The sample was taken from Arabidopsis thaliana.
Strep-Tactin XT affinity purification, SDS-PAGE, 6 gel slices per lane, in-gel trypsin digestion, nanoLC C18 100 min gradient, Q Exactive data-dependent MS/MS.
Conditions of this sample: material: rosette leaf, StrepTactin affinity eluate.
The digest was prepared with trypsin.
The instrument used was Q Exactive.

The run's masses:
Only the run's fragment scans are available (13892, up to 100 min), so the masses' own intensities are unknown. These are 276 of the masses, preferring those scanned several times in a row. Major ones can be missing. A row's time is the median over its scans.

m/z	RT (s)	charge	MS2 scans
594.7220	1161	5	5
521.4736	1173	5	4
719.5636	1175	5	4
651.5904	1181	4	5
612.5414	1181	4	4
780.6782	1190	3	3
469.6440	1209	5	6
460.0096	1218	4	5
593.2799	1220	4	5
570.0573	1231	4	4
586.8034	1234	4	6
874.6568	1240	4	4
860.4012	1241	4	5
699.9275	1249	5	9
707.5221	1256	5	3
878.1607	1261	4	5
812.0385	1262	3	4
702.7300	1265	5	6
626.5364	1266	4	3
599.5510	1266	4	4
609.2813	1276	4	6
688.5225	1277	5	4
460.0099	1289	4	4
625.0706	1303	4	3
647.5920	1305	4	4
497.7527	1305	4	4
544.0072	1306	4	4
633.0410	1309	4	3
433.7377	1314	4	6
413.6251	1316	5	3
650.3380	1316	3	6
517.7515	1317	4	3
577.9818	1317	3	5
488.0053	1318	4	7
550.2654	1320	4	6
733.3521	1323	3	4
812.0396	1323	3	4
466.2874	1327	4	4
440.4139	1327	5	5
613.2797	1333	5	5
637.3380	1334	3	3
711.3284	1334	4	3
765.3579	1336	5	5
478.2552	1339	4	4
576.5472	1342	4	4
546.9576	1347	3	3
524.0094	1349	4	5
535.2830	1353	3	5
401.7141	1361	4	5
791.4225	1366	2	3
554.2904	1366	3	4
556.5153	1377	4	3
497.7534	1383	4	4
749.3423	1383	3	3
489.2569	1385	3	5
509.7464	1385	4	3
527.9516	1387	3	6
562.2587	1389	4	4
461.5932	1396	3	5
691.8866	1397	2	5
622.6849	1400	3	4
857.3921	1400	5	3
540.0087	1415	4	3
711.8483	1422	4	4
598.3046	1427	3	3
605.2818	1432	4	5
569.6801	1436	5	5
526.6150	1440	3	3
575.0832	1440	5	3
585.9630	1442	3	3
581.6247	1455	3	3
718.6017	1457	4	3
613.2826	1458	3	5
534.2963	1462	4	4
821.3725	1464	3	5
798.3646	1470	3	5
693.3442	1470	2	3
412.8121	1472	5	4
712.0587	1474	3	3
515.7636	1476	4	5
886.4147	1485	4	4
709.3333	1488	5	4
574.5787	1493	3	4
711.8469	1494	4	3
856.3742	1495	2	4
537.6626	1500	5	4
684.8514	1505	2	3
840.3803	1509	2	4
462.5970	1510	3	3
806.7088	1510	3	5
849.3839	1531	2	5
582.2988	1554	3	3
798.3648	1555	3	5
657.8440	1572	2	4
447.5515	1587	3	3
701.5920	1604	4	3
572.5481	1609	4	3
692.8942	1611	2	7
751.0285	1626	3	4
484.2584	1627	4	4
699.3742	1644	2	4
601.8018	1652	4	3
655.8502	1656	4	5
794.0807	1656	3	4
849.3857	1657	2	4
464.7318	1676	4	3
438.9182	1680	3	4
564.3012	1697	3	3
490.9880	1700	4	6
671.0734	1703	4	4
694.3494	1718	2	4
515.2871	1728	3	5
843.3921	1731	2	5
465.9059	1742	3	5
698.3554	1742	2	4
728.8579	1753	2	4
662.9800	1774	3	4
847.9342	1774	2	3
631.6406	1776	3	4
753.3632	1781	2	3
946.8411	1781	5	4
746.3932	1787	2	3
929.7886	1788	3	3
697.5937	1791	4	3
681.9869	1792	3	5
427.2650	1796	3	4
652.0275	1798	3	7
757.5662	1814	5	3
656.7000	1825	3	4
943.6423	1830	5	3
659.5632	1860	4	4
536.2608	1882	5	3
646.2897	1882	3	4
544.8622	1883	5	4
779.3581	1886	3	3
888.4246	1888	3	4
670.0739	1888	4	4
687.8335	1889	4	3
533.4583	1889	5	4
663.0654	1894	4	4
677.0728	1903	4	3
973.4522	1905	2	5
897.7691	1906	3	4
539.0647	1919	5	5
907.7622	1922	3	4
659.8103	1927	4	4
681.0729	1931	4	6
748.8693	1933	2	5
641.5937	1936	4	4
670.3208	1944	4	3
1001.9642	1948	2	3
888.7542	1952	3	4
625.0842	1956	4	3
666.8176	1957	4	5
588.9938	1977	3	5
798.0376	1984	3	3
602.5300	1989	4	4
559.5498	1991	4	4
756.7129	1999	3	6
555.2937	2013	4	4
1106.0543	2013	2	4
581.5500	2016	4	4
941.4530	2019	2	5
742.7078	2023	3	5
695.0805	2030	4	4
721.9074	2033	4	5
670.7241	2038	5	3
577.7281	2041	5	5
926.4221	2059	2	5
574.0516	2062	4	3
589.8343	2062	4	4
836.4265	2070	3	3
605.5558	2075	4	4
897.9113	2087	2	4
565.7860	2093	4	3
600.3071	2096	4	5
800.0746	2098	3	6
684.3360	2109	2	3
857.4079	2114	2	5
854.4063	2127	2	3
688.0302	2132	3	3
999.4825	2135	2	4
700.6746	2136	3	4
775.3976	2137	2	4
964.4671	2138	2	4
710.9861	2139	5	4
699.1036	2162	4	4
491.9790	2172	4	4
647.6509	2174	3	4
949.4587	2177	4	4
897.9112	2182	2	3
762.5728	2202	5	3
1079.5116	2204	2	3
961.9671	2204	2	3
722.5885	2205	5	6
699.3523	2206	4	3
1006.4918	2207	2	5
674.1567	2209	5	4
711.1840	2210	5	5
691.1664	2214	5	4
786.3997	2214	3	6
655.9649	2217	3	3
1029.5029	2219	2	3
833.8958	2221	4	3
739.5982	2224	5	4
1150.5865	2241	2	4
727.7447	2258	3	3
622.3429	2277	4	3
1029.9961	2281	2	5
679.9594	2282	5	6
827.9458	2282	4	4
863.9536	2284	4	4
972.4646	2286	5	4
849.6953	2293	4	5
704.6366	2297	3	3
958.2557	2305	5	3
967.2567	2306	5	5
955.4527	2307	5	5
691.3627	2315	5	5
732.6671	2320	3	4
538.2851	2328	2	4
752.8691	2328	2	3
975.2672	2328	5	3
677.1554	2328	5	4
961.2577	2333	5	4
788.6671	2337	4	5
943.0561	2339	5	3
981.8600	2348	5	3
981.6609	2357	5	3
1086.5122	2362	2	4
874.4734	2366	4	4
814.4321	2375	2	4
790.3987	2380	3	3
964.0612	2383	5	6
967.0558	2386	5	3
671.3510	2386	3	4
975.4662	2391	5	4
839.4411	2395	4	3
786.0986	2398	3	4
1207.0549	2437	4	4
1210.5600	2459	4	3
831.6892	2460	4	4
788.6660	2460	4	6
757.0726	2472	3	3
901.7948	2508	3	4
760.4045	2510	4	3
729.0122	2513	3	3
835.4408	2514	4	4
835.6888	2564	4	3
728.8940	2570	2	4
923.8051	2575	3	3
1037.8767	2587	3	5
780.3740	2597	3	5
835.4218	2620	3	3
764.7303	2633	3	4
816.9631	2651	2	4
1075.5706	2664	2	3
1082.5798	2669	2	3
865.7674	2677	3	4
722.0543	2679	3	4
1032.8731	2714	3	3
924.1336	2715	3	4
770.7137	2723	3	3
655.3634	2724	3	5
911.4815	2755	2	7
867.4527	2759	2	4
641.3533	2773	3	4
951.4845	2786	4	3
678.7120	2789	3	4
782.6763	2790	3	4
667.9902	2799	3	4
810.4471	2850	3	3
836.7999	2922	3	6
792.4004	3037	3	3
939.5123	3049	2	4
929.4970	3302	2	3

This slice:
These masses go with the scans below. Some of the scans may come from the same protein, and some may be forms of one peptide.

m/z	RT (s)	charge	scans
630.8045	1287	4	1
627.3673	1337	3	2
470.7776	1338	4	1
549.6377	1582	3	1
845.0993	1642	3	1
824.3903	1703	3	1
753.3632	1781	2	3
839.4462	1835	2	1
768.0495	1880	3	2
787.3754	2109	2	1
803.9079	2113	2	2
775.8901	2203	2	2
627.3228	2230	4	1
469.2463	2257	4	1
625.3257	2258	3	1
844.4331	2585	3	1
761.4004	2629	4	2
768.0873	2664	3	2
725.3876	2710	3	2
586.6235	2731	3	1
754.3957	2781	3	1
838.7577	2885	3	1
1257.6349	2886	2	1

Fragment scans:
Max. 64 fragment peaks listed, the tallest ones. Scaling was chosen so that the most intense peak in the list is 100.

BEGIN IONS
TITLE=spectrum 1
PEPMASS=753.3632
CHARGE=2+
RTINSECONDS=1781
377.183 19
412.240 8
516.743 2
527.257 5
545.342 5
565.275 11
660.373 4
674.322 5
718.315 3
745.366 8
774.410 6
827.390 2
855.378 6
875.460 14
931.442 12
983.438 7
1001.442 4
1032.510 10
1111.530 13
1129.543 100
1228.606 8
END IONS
Matched peaks: 527.257 is y4 | 674.322 is y5 +F | 745.366 is y6 +A | 931.442 is y7 +W | 1032.510 is y8 +T | 516.743 is y8++ | 1129.543 is y9 +P | 565.275 is y9++ | 1228.606 is y10 +V | 377.183 is b3 +NYV | 1111.530 is y9-H2O | 718.315 is internal-PTWAFD
Best match: NYVPTWAFDHQK (confidence 99%)
Source protein: Xyloglucan endotransglucosylase/hydrolase protein 4 (XTH4, Q39099)

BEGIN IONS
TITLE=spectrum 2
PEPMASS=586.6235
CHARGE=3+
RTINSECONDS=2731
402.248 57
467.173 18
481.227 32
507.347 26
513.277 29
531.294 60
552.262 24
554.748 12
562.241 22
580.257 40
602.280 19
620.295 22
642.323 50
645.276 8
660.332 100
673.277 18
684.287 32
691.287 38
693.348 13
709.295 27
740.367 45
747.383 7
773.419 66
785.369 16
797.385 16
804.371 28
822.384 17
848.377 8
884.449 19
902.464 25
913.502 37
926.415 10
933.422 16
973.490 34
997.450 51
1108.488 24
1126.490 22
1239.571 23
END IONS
Matched peaks: 402.248 is y3 +LNR | 531.294 is y4 +E | 660.332 is y5 +E | 773.419 is y6 +I | 902.464 is y7 +E | 973.490 is y8 +A | 1126.490 is y9 +E[+23.9581] | 1239.571 is y10 +L | 620.295 is y10++ | 785.369 is b6 | 513.277 is y4-H2O | 642.323 is y5-H2O | 884.449 is y7-H2O | 1108.488 is y9-H2O | 554.748 is y9-H2O++ | 467.173 is internal-LE[+23.9581]AE
Best match: YIELLEAEIEELNR, carrying an aluminium ion in place of three protons (+23.958 Da) at an undetermined site (confidence 90%)
Source protein: At1g63610 (F24D7.19, Q9CAC8)

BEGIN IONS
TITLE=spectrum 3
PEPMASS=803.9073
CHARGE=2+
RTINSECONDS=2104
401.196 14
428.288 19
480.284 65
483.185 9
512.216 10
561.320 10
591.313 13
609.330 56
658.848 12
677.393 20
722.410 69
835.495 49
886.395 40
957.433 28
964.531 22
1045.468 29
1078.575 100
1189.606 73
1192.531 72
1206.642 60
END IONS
Matched peaks: 480.284 is y3 +YLK[+57.0215] | 609.330 is y4 +E | 722.410 is y5 +L | 835.495 is y6 +I | 964.531 is y7 +E | 1078.575 is y8 +N | 1206.642 is y9 +Q | 591.313 is y4-H2O | 1189.606 is y9-NH3 | 658.848 is y10-H2O++ | 512.216 is b5-NH3
Best match: SANQQNEILEYLK[+57.0215] (confidence 50%) or SANQQNEILE[+57.0215]YLK (confidence 15%)
Source protein: At1g63610 (F24D7.19, Q9CAC8), if the peptide is right

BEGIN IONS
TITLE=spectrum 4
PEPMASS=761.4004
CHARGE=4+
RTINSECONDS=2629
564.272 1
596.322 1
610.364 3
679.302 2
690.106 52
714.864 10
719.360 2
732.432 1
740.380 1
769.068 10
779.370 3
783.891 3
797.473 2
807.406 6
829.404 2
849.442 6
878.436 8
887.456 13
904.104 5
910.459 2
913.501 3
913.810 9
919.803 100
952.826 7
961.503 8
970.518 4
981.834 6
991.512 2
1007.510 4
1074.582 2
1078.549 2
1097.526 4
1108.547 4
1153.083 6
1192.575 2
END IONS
Matched peaks: 564.272 is y5 | 679.302 is y6 +D | 807.406 is y7 +K | 1007.510 is y9 +SL | 1078.549 is y10 +A | 596.322 is y11++ +L | 1153.083 is y21++ | 769.068 is y21+++ | 849.442 is y23+++ +QI | 887.456 is y24+++ +N | 919.803 is y25+++ +P | 690.106 is y25++++ | 952.826 is y26+++ +V | 981.834 is y27+++ +S
Best match: VSVPNQISAGERELLEELASLKDTSSNR (confidence 90%)
Source protein: hypothetical protein (AT9943_LOCUS5972, A0A7G2E8T0)

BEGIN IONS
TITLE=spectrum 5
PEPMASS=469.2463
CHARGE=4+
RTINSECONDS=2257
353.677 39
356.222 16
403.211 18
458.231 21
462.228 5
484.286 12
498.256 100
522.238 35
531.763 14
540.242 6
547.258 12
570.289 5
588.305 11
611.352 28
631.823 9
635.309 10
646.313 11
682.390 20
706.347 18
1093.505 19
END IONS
Matched peaks: 635.309 is y5 | 706.347 is y6 +A | 353.677 is y6++ | 403.211 is y7++ +V | 531.763 is y9++ +EQ | 588.305 is y10++ +L | 631.823 is y11++ +S | 356.222 is b3 +LEL | 458.231 is y8-H2O++
Best match: LELQQSLEQVALPEPR with an aluminium ion in place of three protons (+23.958 Da) (unlocalised) (confidence 40%)
Source protein: At1g63610 (F24D7.19, Q9CAC8), if the peptide is right

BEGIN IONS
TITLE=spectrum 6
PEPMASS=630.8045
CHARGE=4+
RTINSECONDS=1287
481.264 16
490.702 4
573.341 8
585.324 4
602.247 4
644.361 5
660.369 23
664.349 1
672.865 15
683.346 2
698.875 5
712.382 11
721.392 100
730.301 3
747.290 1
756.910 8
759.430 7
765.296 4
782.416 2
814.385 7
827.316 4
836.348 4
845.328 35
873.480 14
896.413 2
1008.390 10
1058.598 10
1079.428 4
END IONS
Matched peaks: 573.341 is y5 | 660.369 is y6 +S | 759.430 is y7 +V | 873.480 is y8 +N | 1058.598 is y9 +K[+57.0215] | 644.361 is y11++ +TQ | 672.865 is y12++ +G | 721.392 is y13++ +P | 481.264 is y13+++ | 756.910 is y14++ +A | 730.301 is b7 | 845.328 is b8 +D | 1008.390 is b9 +Y | 1079.428 is b10 +A | 664.349 is y12-NH3++ | 712.382 is y13-H2O++ | 827.316 is b8-H2O | 683.346 is internal-PGTQK[+57.0215]N
Best match: DQKGGDEDYAPGTQK[+57.0215]NVSGEVIR (confidence 90%)
Source protein: At1g63610 (F24D7.19, Q9CAC8)

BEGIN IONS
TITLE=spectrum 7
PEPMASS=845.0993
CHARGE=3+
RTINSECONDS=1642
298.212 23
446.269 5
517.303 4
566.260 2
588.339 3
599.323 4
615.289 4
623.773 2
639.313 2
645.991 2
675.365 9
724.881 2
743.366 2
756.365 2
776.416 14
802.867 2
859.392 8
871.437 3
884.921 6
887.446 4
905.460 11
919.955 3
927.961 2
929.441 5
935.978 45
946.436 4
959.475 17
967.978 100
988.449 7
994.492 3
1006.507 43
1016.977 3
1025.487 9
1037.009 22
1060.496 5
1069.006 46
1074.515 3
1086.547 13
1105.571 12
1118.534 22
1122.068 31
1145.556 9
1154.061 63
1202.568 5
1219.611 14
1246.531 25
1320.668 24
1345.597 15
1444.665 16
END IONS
Matched peaks: 446.269 is y4 | 517.303 is y5 +A | 588.339 is y6 +A | 675.365 is y7 +S | 776.416 is y8 +T | 905.460 is y9 +E | 1006.507 is y10 +T | 1105.571 is y11 +V | 1219.611 is y12 +N | 1320.668 is y13 +T | 724.881 is y14++ +K | 967.978 is y18++ | 1025.487 is y19++ +D | 1069.006 is y20++ +S | 1118.534 is y21++ +V | 1154.061 is y22++ +A | 298.212 is b3 +LLA | 887.446 is y9-H2O | 935.978 is y18-CH4SO++ | 959.475 is y18-NH3++ | 1016.977 is y19-NH3++ | 1037.009 is y20-CH4SO++ | 1060.496 is y20-NH3++ | 1086.547 is y21-CH4SO++ | 1122.068 is y22-CH4SO++ | 1145.556 is y22-NH3++ | 615.289 is internal-PNQM[+15.9949]K
Best match: LLAVSDPNQM[+15.9949]KTNVTETSAADLAK (confidence 99%)
Source protein: At1g63610 (F24D7.19, Q9CAC8)

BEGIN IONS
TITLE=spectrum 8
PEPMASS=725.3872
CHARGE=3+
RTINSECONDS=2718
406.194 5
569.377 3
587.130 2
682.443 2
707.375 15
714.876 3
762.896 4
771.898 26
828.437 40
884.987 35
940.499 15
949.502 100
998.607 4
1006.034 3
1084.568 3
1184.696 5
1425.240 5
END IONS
Matched peaks: 707.375 is y12++ | 771.898 is y13++ +E | 828.437 is y14++ +L | 884.987 is y15++ +L | 949.502 is y16++ +E | 1006.034 is y17++ +I | 406.194 is b3 +YIE | 762.896 is y13-H2O++ | 940.499 is y16-H2O++
Best match: YIELLEAEIEELNRQVGR (confidence 90%)
Source protein: At1g63610 (F24D7.19, Q9CAC8)

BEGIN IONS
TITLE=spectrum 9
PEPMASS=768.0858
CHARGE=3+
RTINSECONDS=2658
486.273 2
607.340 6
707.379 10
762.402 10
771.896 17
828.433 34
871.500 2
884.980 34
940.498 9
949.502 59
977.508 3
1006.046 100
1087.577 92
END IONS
Against scan 8, this peptide measures about 128.10 Da heavier. The peaks in common include scan 8's y12++, y13++, y14++, y15++, y16++ and y17++.
Matched peaks: 486.273 is y8++ | 607.340 is y10++ +IE | 707.379 is y12++ +AE | 771.896 is y13++ +E | 828.433 is y14++ +L | 884.980 is y15++ +L | 949.502 is y16++ +E | 1006.046 is y17++ +I | 1087.577 is y18++ +Y | 940.498 is y16-H2O++ | 871.500 is b7-H2O | 977.508 is b16-H2O++ | 762.402 is precursor-NH3+++
Best match: KYIELLEAEIEELNRQVGR (confidence 99%)
Source protein: At1g63610 (F24D7.19, Q9CAC8)

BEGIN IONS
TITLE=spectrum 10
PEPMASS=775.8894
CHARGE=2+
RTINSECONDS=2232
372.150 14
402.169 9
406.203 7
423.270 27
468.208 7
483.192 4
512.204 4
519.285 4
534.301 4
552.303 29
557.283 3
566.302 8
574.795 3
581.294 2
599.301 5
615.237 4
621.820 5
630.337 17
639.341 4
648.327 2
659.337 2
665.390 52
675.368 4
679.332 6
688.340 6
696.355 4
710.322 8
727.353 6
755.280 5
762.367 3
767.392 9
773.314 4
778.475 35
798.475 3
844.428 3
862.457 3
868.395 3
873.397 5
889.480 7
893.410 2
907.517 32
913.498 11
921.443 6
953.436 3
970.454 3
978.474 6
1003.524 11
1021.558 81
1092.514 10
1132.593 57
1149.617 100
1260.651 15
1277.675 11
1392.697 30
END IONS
Matched peaks: 552.303 is y4 | 665.390 is y5 +L | 778.475 is y6 +I | 907.517 is y7 +E | 1021.558 is y8 +N | 1149.617 is y9 +Q | 1277.675 is y10 +Q | 639.341 is y10++ | 1392.697 is y11 +N[+0.9840] | 402.169 is b4 | 773.314 is b7 +QNE | 534.301 is y4-H2O | 1132.593 is y9-NH3 | 566.302 is y9-H2O++ | 1260.651 is y10-NH3 | 630.337 is y10-H2O++ | 688.340 is y11-NH3++ | 512.204 is b5-H2O | 868.395 is b8-H2O | 372.150 is internal-N[+0.9840]QQ | 519.285 is internal-ILEY
Best match: SAN[+0.9840]QQNEILEYLK (confidence 98%)
Source protein: At1g63610 (F24D7.19, Q9CAC8)

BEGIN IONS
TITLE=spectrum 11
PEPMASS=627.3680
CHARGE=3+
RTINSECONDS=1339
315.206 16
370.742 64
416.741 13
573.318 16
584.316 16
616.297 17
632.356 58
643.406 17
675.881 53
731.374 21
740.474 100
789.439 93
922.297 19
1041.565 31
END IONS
Matched peaks: 643.406 is y6 | 740.474 is y7 +P | 370.742 is y7++ | 1041.565 is b10
Best match: VLGDVKQTEAVPPIASKK (confidence 60%)
Source protein: Probable elongation factor 1-gamma 1 (At1g09640, O04487), if the peptide is right

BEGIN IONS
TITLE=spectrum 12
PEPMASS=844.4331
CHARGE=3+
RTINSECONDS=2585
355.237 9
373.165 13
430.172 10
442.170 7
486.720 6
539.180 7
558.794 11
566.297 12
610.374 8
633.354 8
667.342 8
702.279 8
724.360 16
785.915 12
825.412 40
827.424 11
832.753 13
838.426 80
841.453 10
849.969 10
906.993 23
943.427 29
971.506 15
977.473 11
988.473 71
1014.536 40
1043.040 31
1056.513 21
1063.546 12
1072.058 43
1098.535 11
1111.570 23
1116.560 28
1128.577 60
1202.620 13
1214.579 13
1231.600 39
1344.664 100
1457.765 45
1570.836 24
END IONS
Matched peaks: 566.297 is y5 | 667.342 is y6 +T | 724.360 is y7 +G | 825.412 is y8 +T | 988.473 is y9 +Y | 1116.560 is y10 +K | 558.794 is y10++ | 1231.600 is y11 +D | 1344.664 is y12 +L | 1457.765 is y13 +I | 1570.836 is y14 +L | 785.915 is y14++ | 849.969 is y15++ +Q | 1014.536 is y18++ +SEL | 1043.040 is y19++ +G | 1128.577 is y21++ +NG | 1214.579 is y11-NH3 | 841.453 is y15-NH3++ | 430.172 is b4-NH3 | 702.279 is b7-H2O | 943.427 is b9-H2O | 1056.513 is b10-H2O | 838.426 is precursor-H2O+++
Best match: QFNGGSELQLILDKYTGTGFQSK (confidence 99%)
Source protein: Xyloglucan endotransglucosylase/hydrolase protein 4 (XTH4, Q39099)

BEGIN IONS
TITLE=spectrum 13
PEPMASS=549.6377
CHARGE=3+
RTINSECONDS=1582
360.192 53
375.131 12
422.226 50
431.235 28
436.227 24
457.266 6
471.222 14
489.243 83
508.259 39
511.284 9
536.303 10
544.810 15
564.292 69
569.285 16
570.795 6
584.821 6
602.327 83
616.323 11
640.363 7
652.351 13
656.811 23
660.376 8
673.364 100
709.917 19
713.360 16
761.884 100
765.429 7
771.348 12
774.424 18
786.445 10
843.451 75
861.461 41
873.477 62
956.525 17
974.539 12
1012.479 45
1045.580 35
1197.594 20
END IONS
Matched peaks: 360.192 is y4 | 489.243 is y5 +E | 602.327 is y6 +I | 673.364 is y7 +A | 786.445 is y8 +I | 873.477 is y9 +S | 436.227 is b4 | 564.292 is b5 +Q | 774.424 is b7 +PI | 861.461 is b8 +S | 431.235 is b8++ | 974.539 is b9 +I | 1045.580 is b10 +A | 471.222 is y5-H2O | 843.451 is b8-H2O | 422.226 is b8-H2O++ | 956.525 is b9-H2O
Best match: AVAH[+57.0215]QPISIAIEAGGR (confidence 45%) or [+57.0215]-AVAHQPISIAIEAGGR (confidence 25%)
Source protein: Cysteine proteinase RD21A (RD21A, P43297), if the peptide is right

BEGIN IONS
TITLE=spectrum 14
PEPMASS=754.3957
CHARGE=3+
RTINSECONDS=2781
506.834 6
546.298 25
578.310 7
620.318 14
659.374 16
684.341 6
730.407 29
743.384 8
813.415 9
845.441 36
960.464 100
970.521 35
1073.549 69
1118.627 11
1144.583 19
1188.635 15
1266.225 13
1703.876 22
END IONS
Matched peaks: 546.298 is y4 | 659.374 is y5 +I | 730.407 is y6 +A | 845.441 is y7 +D | 960.464 is y8 +D | 1073.549 is y9 +I | 1144.583 is y10 +A | 743.384 is b7 | 970.521 is b9 +LN | 1188.635 is b11 +FA
Best match: GTEIDKVLNFAIDDAILEER (confidence 90%)
Source protein: Adenylate kinase 4 (ADK1, O82514)

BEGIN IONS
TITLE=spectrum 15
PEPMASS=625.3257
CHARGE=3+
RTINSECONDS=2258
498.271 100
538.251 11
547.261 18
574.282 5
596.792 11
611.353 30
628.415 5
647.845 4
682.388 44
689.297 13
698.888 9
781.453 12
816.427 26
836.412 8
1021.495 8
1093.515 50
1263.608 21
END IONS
Matched peaks: 498.271 is y4 | 611.353 is y5 +L | 682.388 is y6 +A | 781.453 is y7 +V | 816.427 is y14++ | 1093.515 is b9 | 1263.608 is b11 +VA
Best match: LELQQSLEQVALPEPR with an aluminium ion in place of three protons (+23.958 Da); the site is not settled (confidence 40%)
Source protein: At1g63610 (F24D7.19, Q9CAC8), if the peptide is right

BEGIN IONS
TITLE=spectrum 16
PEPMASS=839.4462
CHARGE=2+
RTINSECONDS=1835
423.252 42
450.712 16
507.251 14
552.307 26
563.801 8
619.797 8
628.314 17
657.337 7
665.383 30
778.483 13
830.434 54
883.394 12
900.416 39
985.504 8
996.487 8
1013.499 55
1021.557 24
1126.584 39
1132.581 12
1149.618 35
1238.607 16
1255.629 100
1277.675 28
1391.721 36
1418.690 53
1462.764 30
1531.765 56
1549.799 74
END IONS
Relative to scan 10, this peptide measures about 127.11 Da heavier. Shared peaks include that scan's y4, y5, y6, y8, y9 and y10. Moved by the same mass: scan 10's b7 to 900.416 (b8 here).
Matched peaks: 423.252 is y3 +YLK | 552.307 is y4 +E | 665.383 is y5 +L | 778.483 is y6 +I | 1021.557 is y8 +NE | 1149.618 is y9 +Q | 1277.675 is y10 +Q | 1391.721 is y11 +N | 1462.764 is y12 +A | 1549.799 is y13 +S | 657.337 is b6 | 900.416 is b8 +NE | 450.712 is b8++ | 1013.499 is b9 +I | 507.251 is b9++ | 1126.584 is b10 +L | 563.801 is b10++ | 1255.629 is b11 +E | 628.314 is b11++ | 1418.690 is b12 +Y | 1531.765 is b13 +L | 1132.581 is y9-NH3 | 883.394 is b8-NH3 | 996.487 is b9-NH3 | 1238.607 is b11-NH3 | 619.797 is b11-NH3++ | 985.504 is a9 | 830.434 is precursor-H2O++
Best match: KSANQQNEILEYLK (confidence 99%)
Source protein: At1g63610 (F24D7.19, Q9CAC8)

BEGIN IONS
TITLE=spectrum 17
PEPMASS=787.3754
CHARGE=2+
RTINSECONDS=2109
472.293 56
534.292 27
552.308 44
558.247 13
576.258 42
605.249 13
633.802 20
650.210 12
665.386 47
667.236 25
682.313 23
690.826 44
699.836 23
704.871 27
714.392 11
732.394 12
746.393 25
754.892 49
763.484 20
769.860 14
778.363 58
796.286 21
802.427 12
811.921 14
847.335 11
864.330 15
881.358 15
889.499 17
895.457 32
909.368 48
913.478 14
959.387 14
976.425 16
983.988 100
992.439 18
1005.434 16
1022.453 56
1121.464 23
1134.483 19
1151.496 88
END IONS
Matched peaks: no ion series assigned
Best match: unassigned

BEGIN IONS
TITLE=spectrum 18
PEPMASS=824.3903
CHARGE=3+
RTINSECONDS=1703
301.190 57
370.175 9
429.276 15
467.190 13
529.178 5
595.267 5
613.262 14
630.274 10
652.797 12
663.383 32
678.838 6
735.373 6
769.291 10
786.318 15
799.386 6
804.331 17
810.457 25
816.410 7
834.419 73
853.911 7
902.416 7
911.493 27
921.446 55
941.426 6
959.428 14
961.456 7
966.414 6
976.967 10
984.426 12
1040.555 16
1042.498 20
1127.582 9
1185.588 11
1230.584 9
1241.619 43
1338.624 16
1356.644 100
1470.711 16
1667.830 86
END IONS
Matched peaks: 301.190 is y3 +PGK | 429.276 is y4 +K | 663.383 is y6 +SF | 810.457 is y7 +F | 911.493 is y8 +T | 1040.555 is y9 +E | 1127.582 is y10 +S | 1241.619 is y12 +GG | 1356.644 is y13 +D | 678.838 is y13++ | 735.373 is y14++ +I | 1667.830 is y16 +PT | 834.419 is y16++ | 921.446 is y17++ +C[+71.0371] | 1042.498 is y19++ +NQ | 630.274 is b7 | 804.331 is b8 +C[+71.0371] | 1338.624 is y13-H2O | 976.967 is y18-NH3++ | 370.175 is b5-H2O | 613.262 is b7-NH3 | 786.318 is b8-H2O | 984.426 is b10-H2O
Best match: GTGTANQC[+71.0371]PTIDGGSETFSFKPGK (confidence 90%)
Source protein: Oxygen-evolving enhancer protein 1-1, chloroplastic (PSBO1, P23321)

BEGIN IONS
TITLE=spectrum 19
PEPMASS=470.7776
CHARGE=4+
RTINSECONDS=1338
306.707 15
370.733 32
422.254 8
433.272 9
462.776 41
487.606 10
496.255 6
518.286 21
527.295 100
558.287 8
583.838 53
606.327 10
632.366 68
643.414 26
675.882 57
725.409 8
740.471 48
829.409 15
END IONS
Matched peaks: 433.272 is y4 | 643.414 is y6 +PI | 740.471 is y7 +P | 370.733 is y7++
Best match: VLGDVKQTEAVPPIASKK (confidence 60%)
Source protein: Probable elongation factor 1-gamma 1 (At1g09640, O04487), if the peptide is right

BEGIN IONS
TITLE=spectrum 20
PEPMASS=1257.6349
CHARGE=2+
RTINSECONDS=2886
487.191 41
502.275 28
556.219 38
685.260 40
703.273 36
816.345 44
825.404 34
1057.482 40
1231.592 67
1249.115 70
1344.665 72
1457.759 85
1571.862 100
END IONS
Relative to scan 12, the neutral mass is about 17.02 Da lighter. The peaks in common include scan 12's y8, y11, y12 and y13.
Matched peaks: 825.404 is y8 | 1231.592 is y11 +DKY | 1344.665 is y12 +L | 1457.759 is y13 +I | 487.191 is b5 | 703.273 is b7 +SE | 816.345 is b8 +L | 1057.482 is b10 +QL | 556.219 is b6-H2O | 685.260 is b7-H2O | 1249.115 is precursor-NH3++
Best match: [-17.0265]-QFNGGSELQLILDKYTGTGFQSK (confidence 90%)
Source protein: Xyloglucan endotransglucosylase/hydrolase protein 4 (XTH4, Q39099)

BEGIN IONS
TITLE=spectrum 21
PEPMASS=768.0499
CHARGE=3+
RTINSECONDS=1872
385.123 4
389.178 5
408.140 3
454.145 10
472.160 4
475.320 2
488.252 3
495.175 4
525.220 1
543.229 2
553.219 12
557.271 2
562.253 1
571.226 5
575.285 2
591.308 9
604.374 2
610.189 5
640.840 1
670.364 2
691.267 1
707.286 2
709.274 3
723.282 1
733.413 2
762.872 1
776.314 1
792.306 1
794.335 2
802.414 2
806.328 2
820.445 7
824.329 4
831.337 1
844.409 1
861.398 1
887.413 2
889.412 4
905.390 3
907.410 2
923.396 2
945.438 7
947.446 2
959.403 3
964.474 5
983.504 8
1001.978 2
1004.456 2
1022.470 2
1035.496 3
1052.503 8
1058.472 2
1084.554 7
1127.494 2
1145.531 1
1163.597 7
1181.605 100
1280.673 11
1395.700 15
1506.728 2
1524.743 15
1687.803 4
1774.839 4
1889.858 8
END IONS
Matched peaks: 475.320 is y4 | 733.413 is y6 +EE | 820.445 is y7 +S | 983.504 is y8 +Y | 1084.554 is y9 +T | 1181.605 is y10 +P | 591.308 is y10++ | 1280.673 is y11 +V | 640.840 is y11++ | 1395.700 is y12 +D | 1524.743 is y13 +E | 762.872 is y13++ | 1687.803 is y14 +Y | 844.409 is y14++ | 1774.839 is y15 +S | 1889.858 is y16 +D | 945.438 is y16++ | 1001.978 is y17++ +I | 1052.503 is y18++ +T | 1022.470 is b9 | 1163.597 is y10-H2O | 1506.728 is y13-H2O | 1004.456 is b9-H2O | 408.140 is internal-YED | 495.175 is internal-DSYE | 707.286 is internal-PTYSEE
Best match: VVTIDSYEDVPTYSEESLKK (confidence 99%)
Source protein: Cysteine proteinase RD21A (RD21A, P43297)

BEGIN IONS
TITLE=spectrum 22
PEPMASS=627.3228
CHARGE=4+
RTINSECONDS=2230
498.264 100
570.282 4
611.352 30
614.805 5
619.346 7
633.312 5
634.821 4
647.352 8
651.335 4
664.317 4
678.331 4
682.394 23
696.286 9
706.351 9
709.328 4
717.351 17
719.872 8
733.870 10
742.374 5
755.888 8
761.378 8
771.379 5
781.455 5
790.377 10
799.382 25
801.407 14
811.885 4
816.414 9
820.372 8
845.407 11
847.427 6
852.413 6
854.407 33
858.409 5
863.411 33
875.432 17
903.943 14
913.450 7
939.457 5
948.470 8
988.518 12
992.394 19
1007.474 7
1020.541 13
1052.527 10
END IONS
Matched peaks: 498.264 is y4 | 611.352 is y5 +L | 682.394 is y6 +A | 781.455 is y7 +V | 816.414 is y14++ | 633.312 is b5 | 875.432 is b7 +LE | 988.518 is b8 +L | 799.382 is b13++ | 863.411 is b14++ +Q | 948.470 is b16++ +VA | 858.409 is b7-NH3 | 790.377 is b13-H2O++ | 854.407 is b14-H2O++ | 903.943 is b15-H2O++ | 939.457 is b16-H2O++
Best match: NAQYRLELQQSLEQVALPEPR plus an aluminium ion in place of three protons (+23.958 Da), site not determined (confidence 40%)
Source protein: At1g63610 (F24D7.19, Q9CAC8), if the peptide is right

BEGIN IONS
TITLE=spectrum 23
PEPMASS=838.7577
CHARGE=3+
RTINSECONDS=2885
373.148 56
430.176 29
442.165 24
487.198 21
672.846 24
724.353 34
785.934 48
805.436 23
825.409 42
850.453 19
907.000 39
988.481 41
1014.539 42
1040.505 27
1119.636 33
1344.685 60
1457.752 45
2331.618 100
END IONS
The same neutral mass as scan 20, in a different charge state and at about the same time. Shared peaks include that scan's b5, y8, y12 and y13.
Matched peaks: 724.353 is y7 | 825.409 is y8 +T | 988.481 is y9 +Y | 1344.685 is y12 +LDK | 672.846 is y12++ | 1457.752 is y13 +I | 785.934 is y14++ +L | 1014.539 is y18++ | 373.148 is b3 +[-17.0265]-QFN | 430.176 is b4 +G | 487.198 is b5 +G
Best match: [-17.0265]-QFNGGSELQLILDKYTGTGFQSK (confidence 90%)
Source protein: Xyloglucan endotransglucosylase/hydrolase protein 4 (XTH4, Q39099)

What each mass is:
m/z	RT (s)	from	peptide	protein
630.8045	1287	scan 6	DQKGGDEDYAPGTQK[+57.0215]NVSGEVIR	F24D7.19
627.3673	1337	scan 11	VLGDVKQTEAVPPIASKK (uncertain)	At1g09640, if the peptide is right
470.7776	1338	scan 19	VLGDVKQTEAVPPIASKK (uncertain)	At1g09640, if the peptide is right
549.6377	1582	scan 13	AVAH[+57.0215]QPISIAIEAGGR (only a guess)	RD21A, if the peptide is right
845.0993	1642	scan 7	LLAVSDPNQM[+15.9949]KTNVTETSAADLAK	F24D7.19
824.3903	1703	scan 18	GTGTANQC[+71.0371]PTIDGGSETFSFKPGK	PSBO1
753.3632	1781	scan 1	NYVPTWAFDHQK	XTH4
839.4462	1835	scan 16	KSANQQNEILEYLK	F24D7.19
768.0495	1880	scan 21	VVTIDSYEDVPTYSEESLKK	RD21A
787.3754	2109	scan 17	unassigned	-
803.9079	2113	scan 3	SANQQNEILEYLK[+57.0215] (uncertain)	F24D7.19, if the peptide is right
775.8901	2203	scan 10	SAN[+0.9840]QQNEILEYLK	F24D7.19
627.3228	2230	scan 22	NAQYRLELQQSLEQVALPEPR with an aluminium ion in place of three protons (+23.958 Da) (unlocalised) (only a guess)	F24D7.19, if the peptide is right
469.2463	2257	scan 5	LELQQSLEQVALPEPR and an aluminium ion in place of three protons (+23.958 Da), position not fixed by the fragments (only a guess)	F24D7.19, if the peptide is right
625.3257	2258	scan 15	LELQQSLEQVALPEPR, carrying an aluminium ion in place of three protons (+23.958 Da) at an undetermined site (only a guess)	F24D7.19, if the peptide is right
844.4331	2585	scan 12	QFNGGSELQLILDKYTGTGFQSK	XTH4
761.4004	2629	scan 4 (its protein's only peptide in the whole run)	VSVPNQISAGERELLEELASLKDTSSNR	hypothetical protein (A0A7G2E8T0) (rests on one peptide)
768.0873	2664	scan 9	KYIELLEAEIEELNRQVGR	F24D7.19
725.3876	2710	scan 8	YIELLEAEIEELNRQVGR	F24D7.19
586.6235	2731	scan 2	YIELLEAEIEELNR with an aluminium ion in place of three protons (+23.958 Da) (unlocalised)	F24D7.19
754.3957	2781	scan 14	GTEIDKVLNFAIDDAILEER	ADK1
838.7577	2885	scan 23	[-17.0265]-QFNGGSELQLILDKYTGTGFQSK	XTH4
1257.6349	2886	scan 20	[-17.0265]-QFNGGSELQLILDKYTGTGFQSK	XTH4

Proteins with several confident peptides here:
- Scans 1, 12, 20 and 23: 2 peptides of Xyloglucan endotransglucosylase/hydrolase protein 4 (XTH4, Q39099). These scans cover residues 38-72 of its 296 residues.
- Scans 2, 6, 7, 8, 9, 10 and 16: 7 peptides of At1g63610 (F24D7.19, Q9CAC8). These scans cover residues 180-202, 216-248 and 277-300 of its 340 residues. Scans 3, 5, 15 and 22 may belong here too.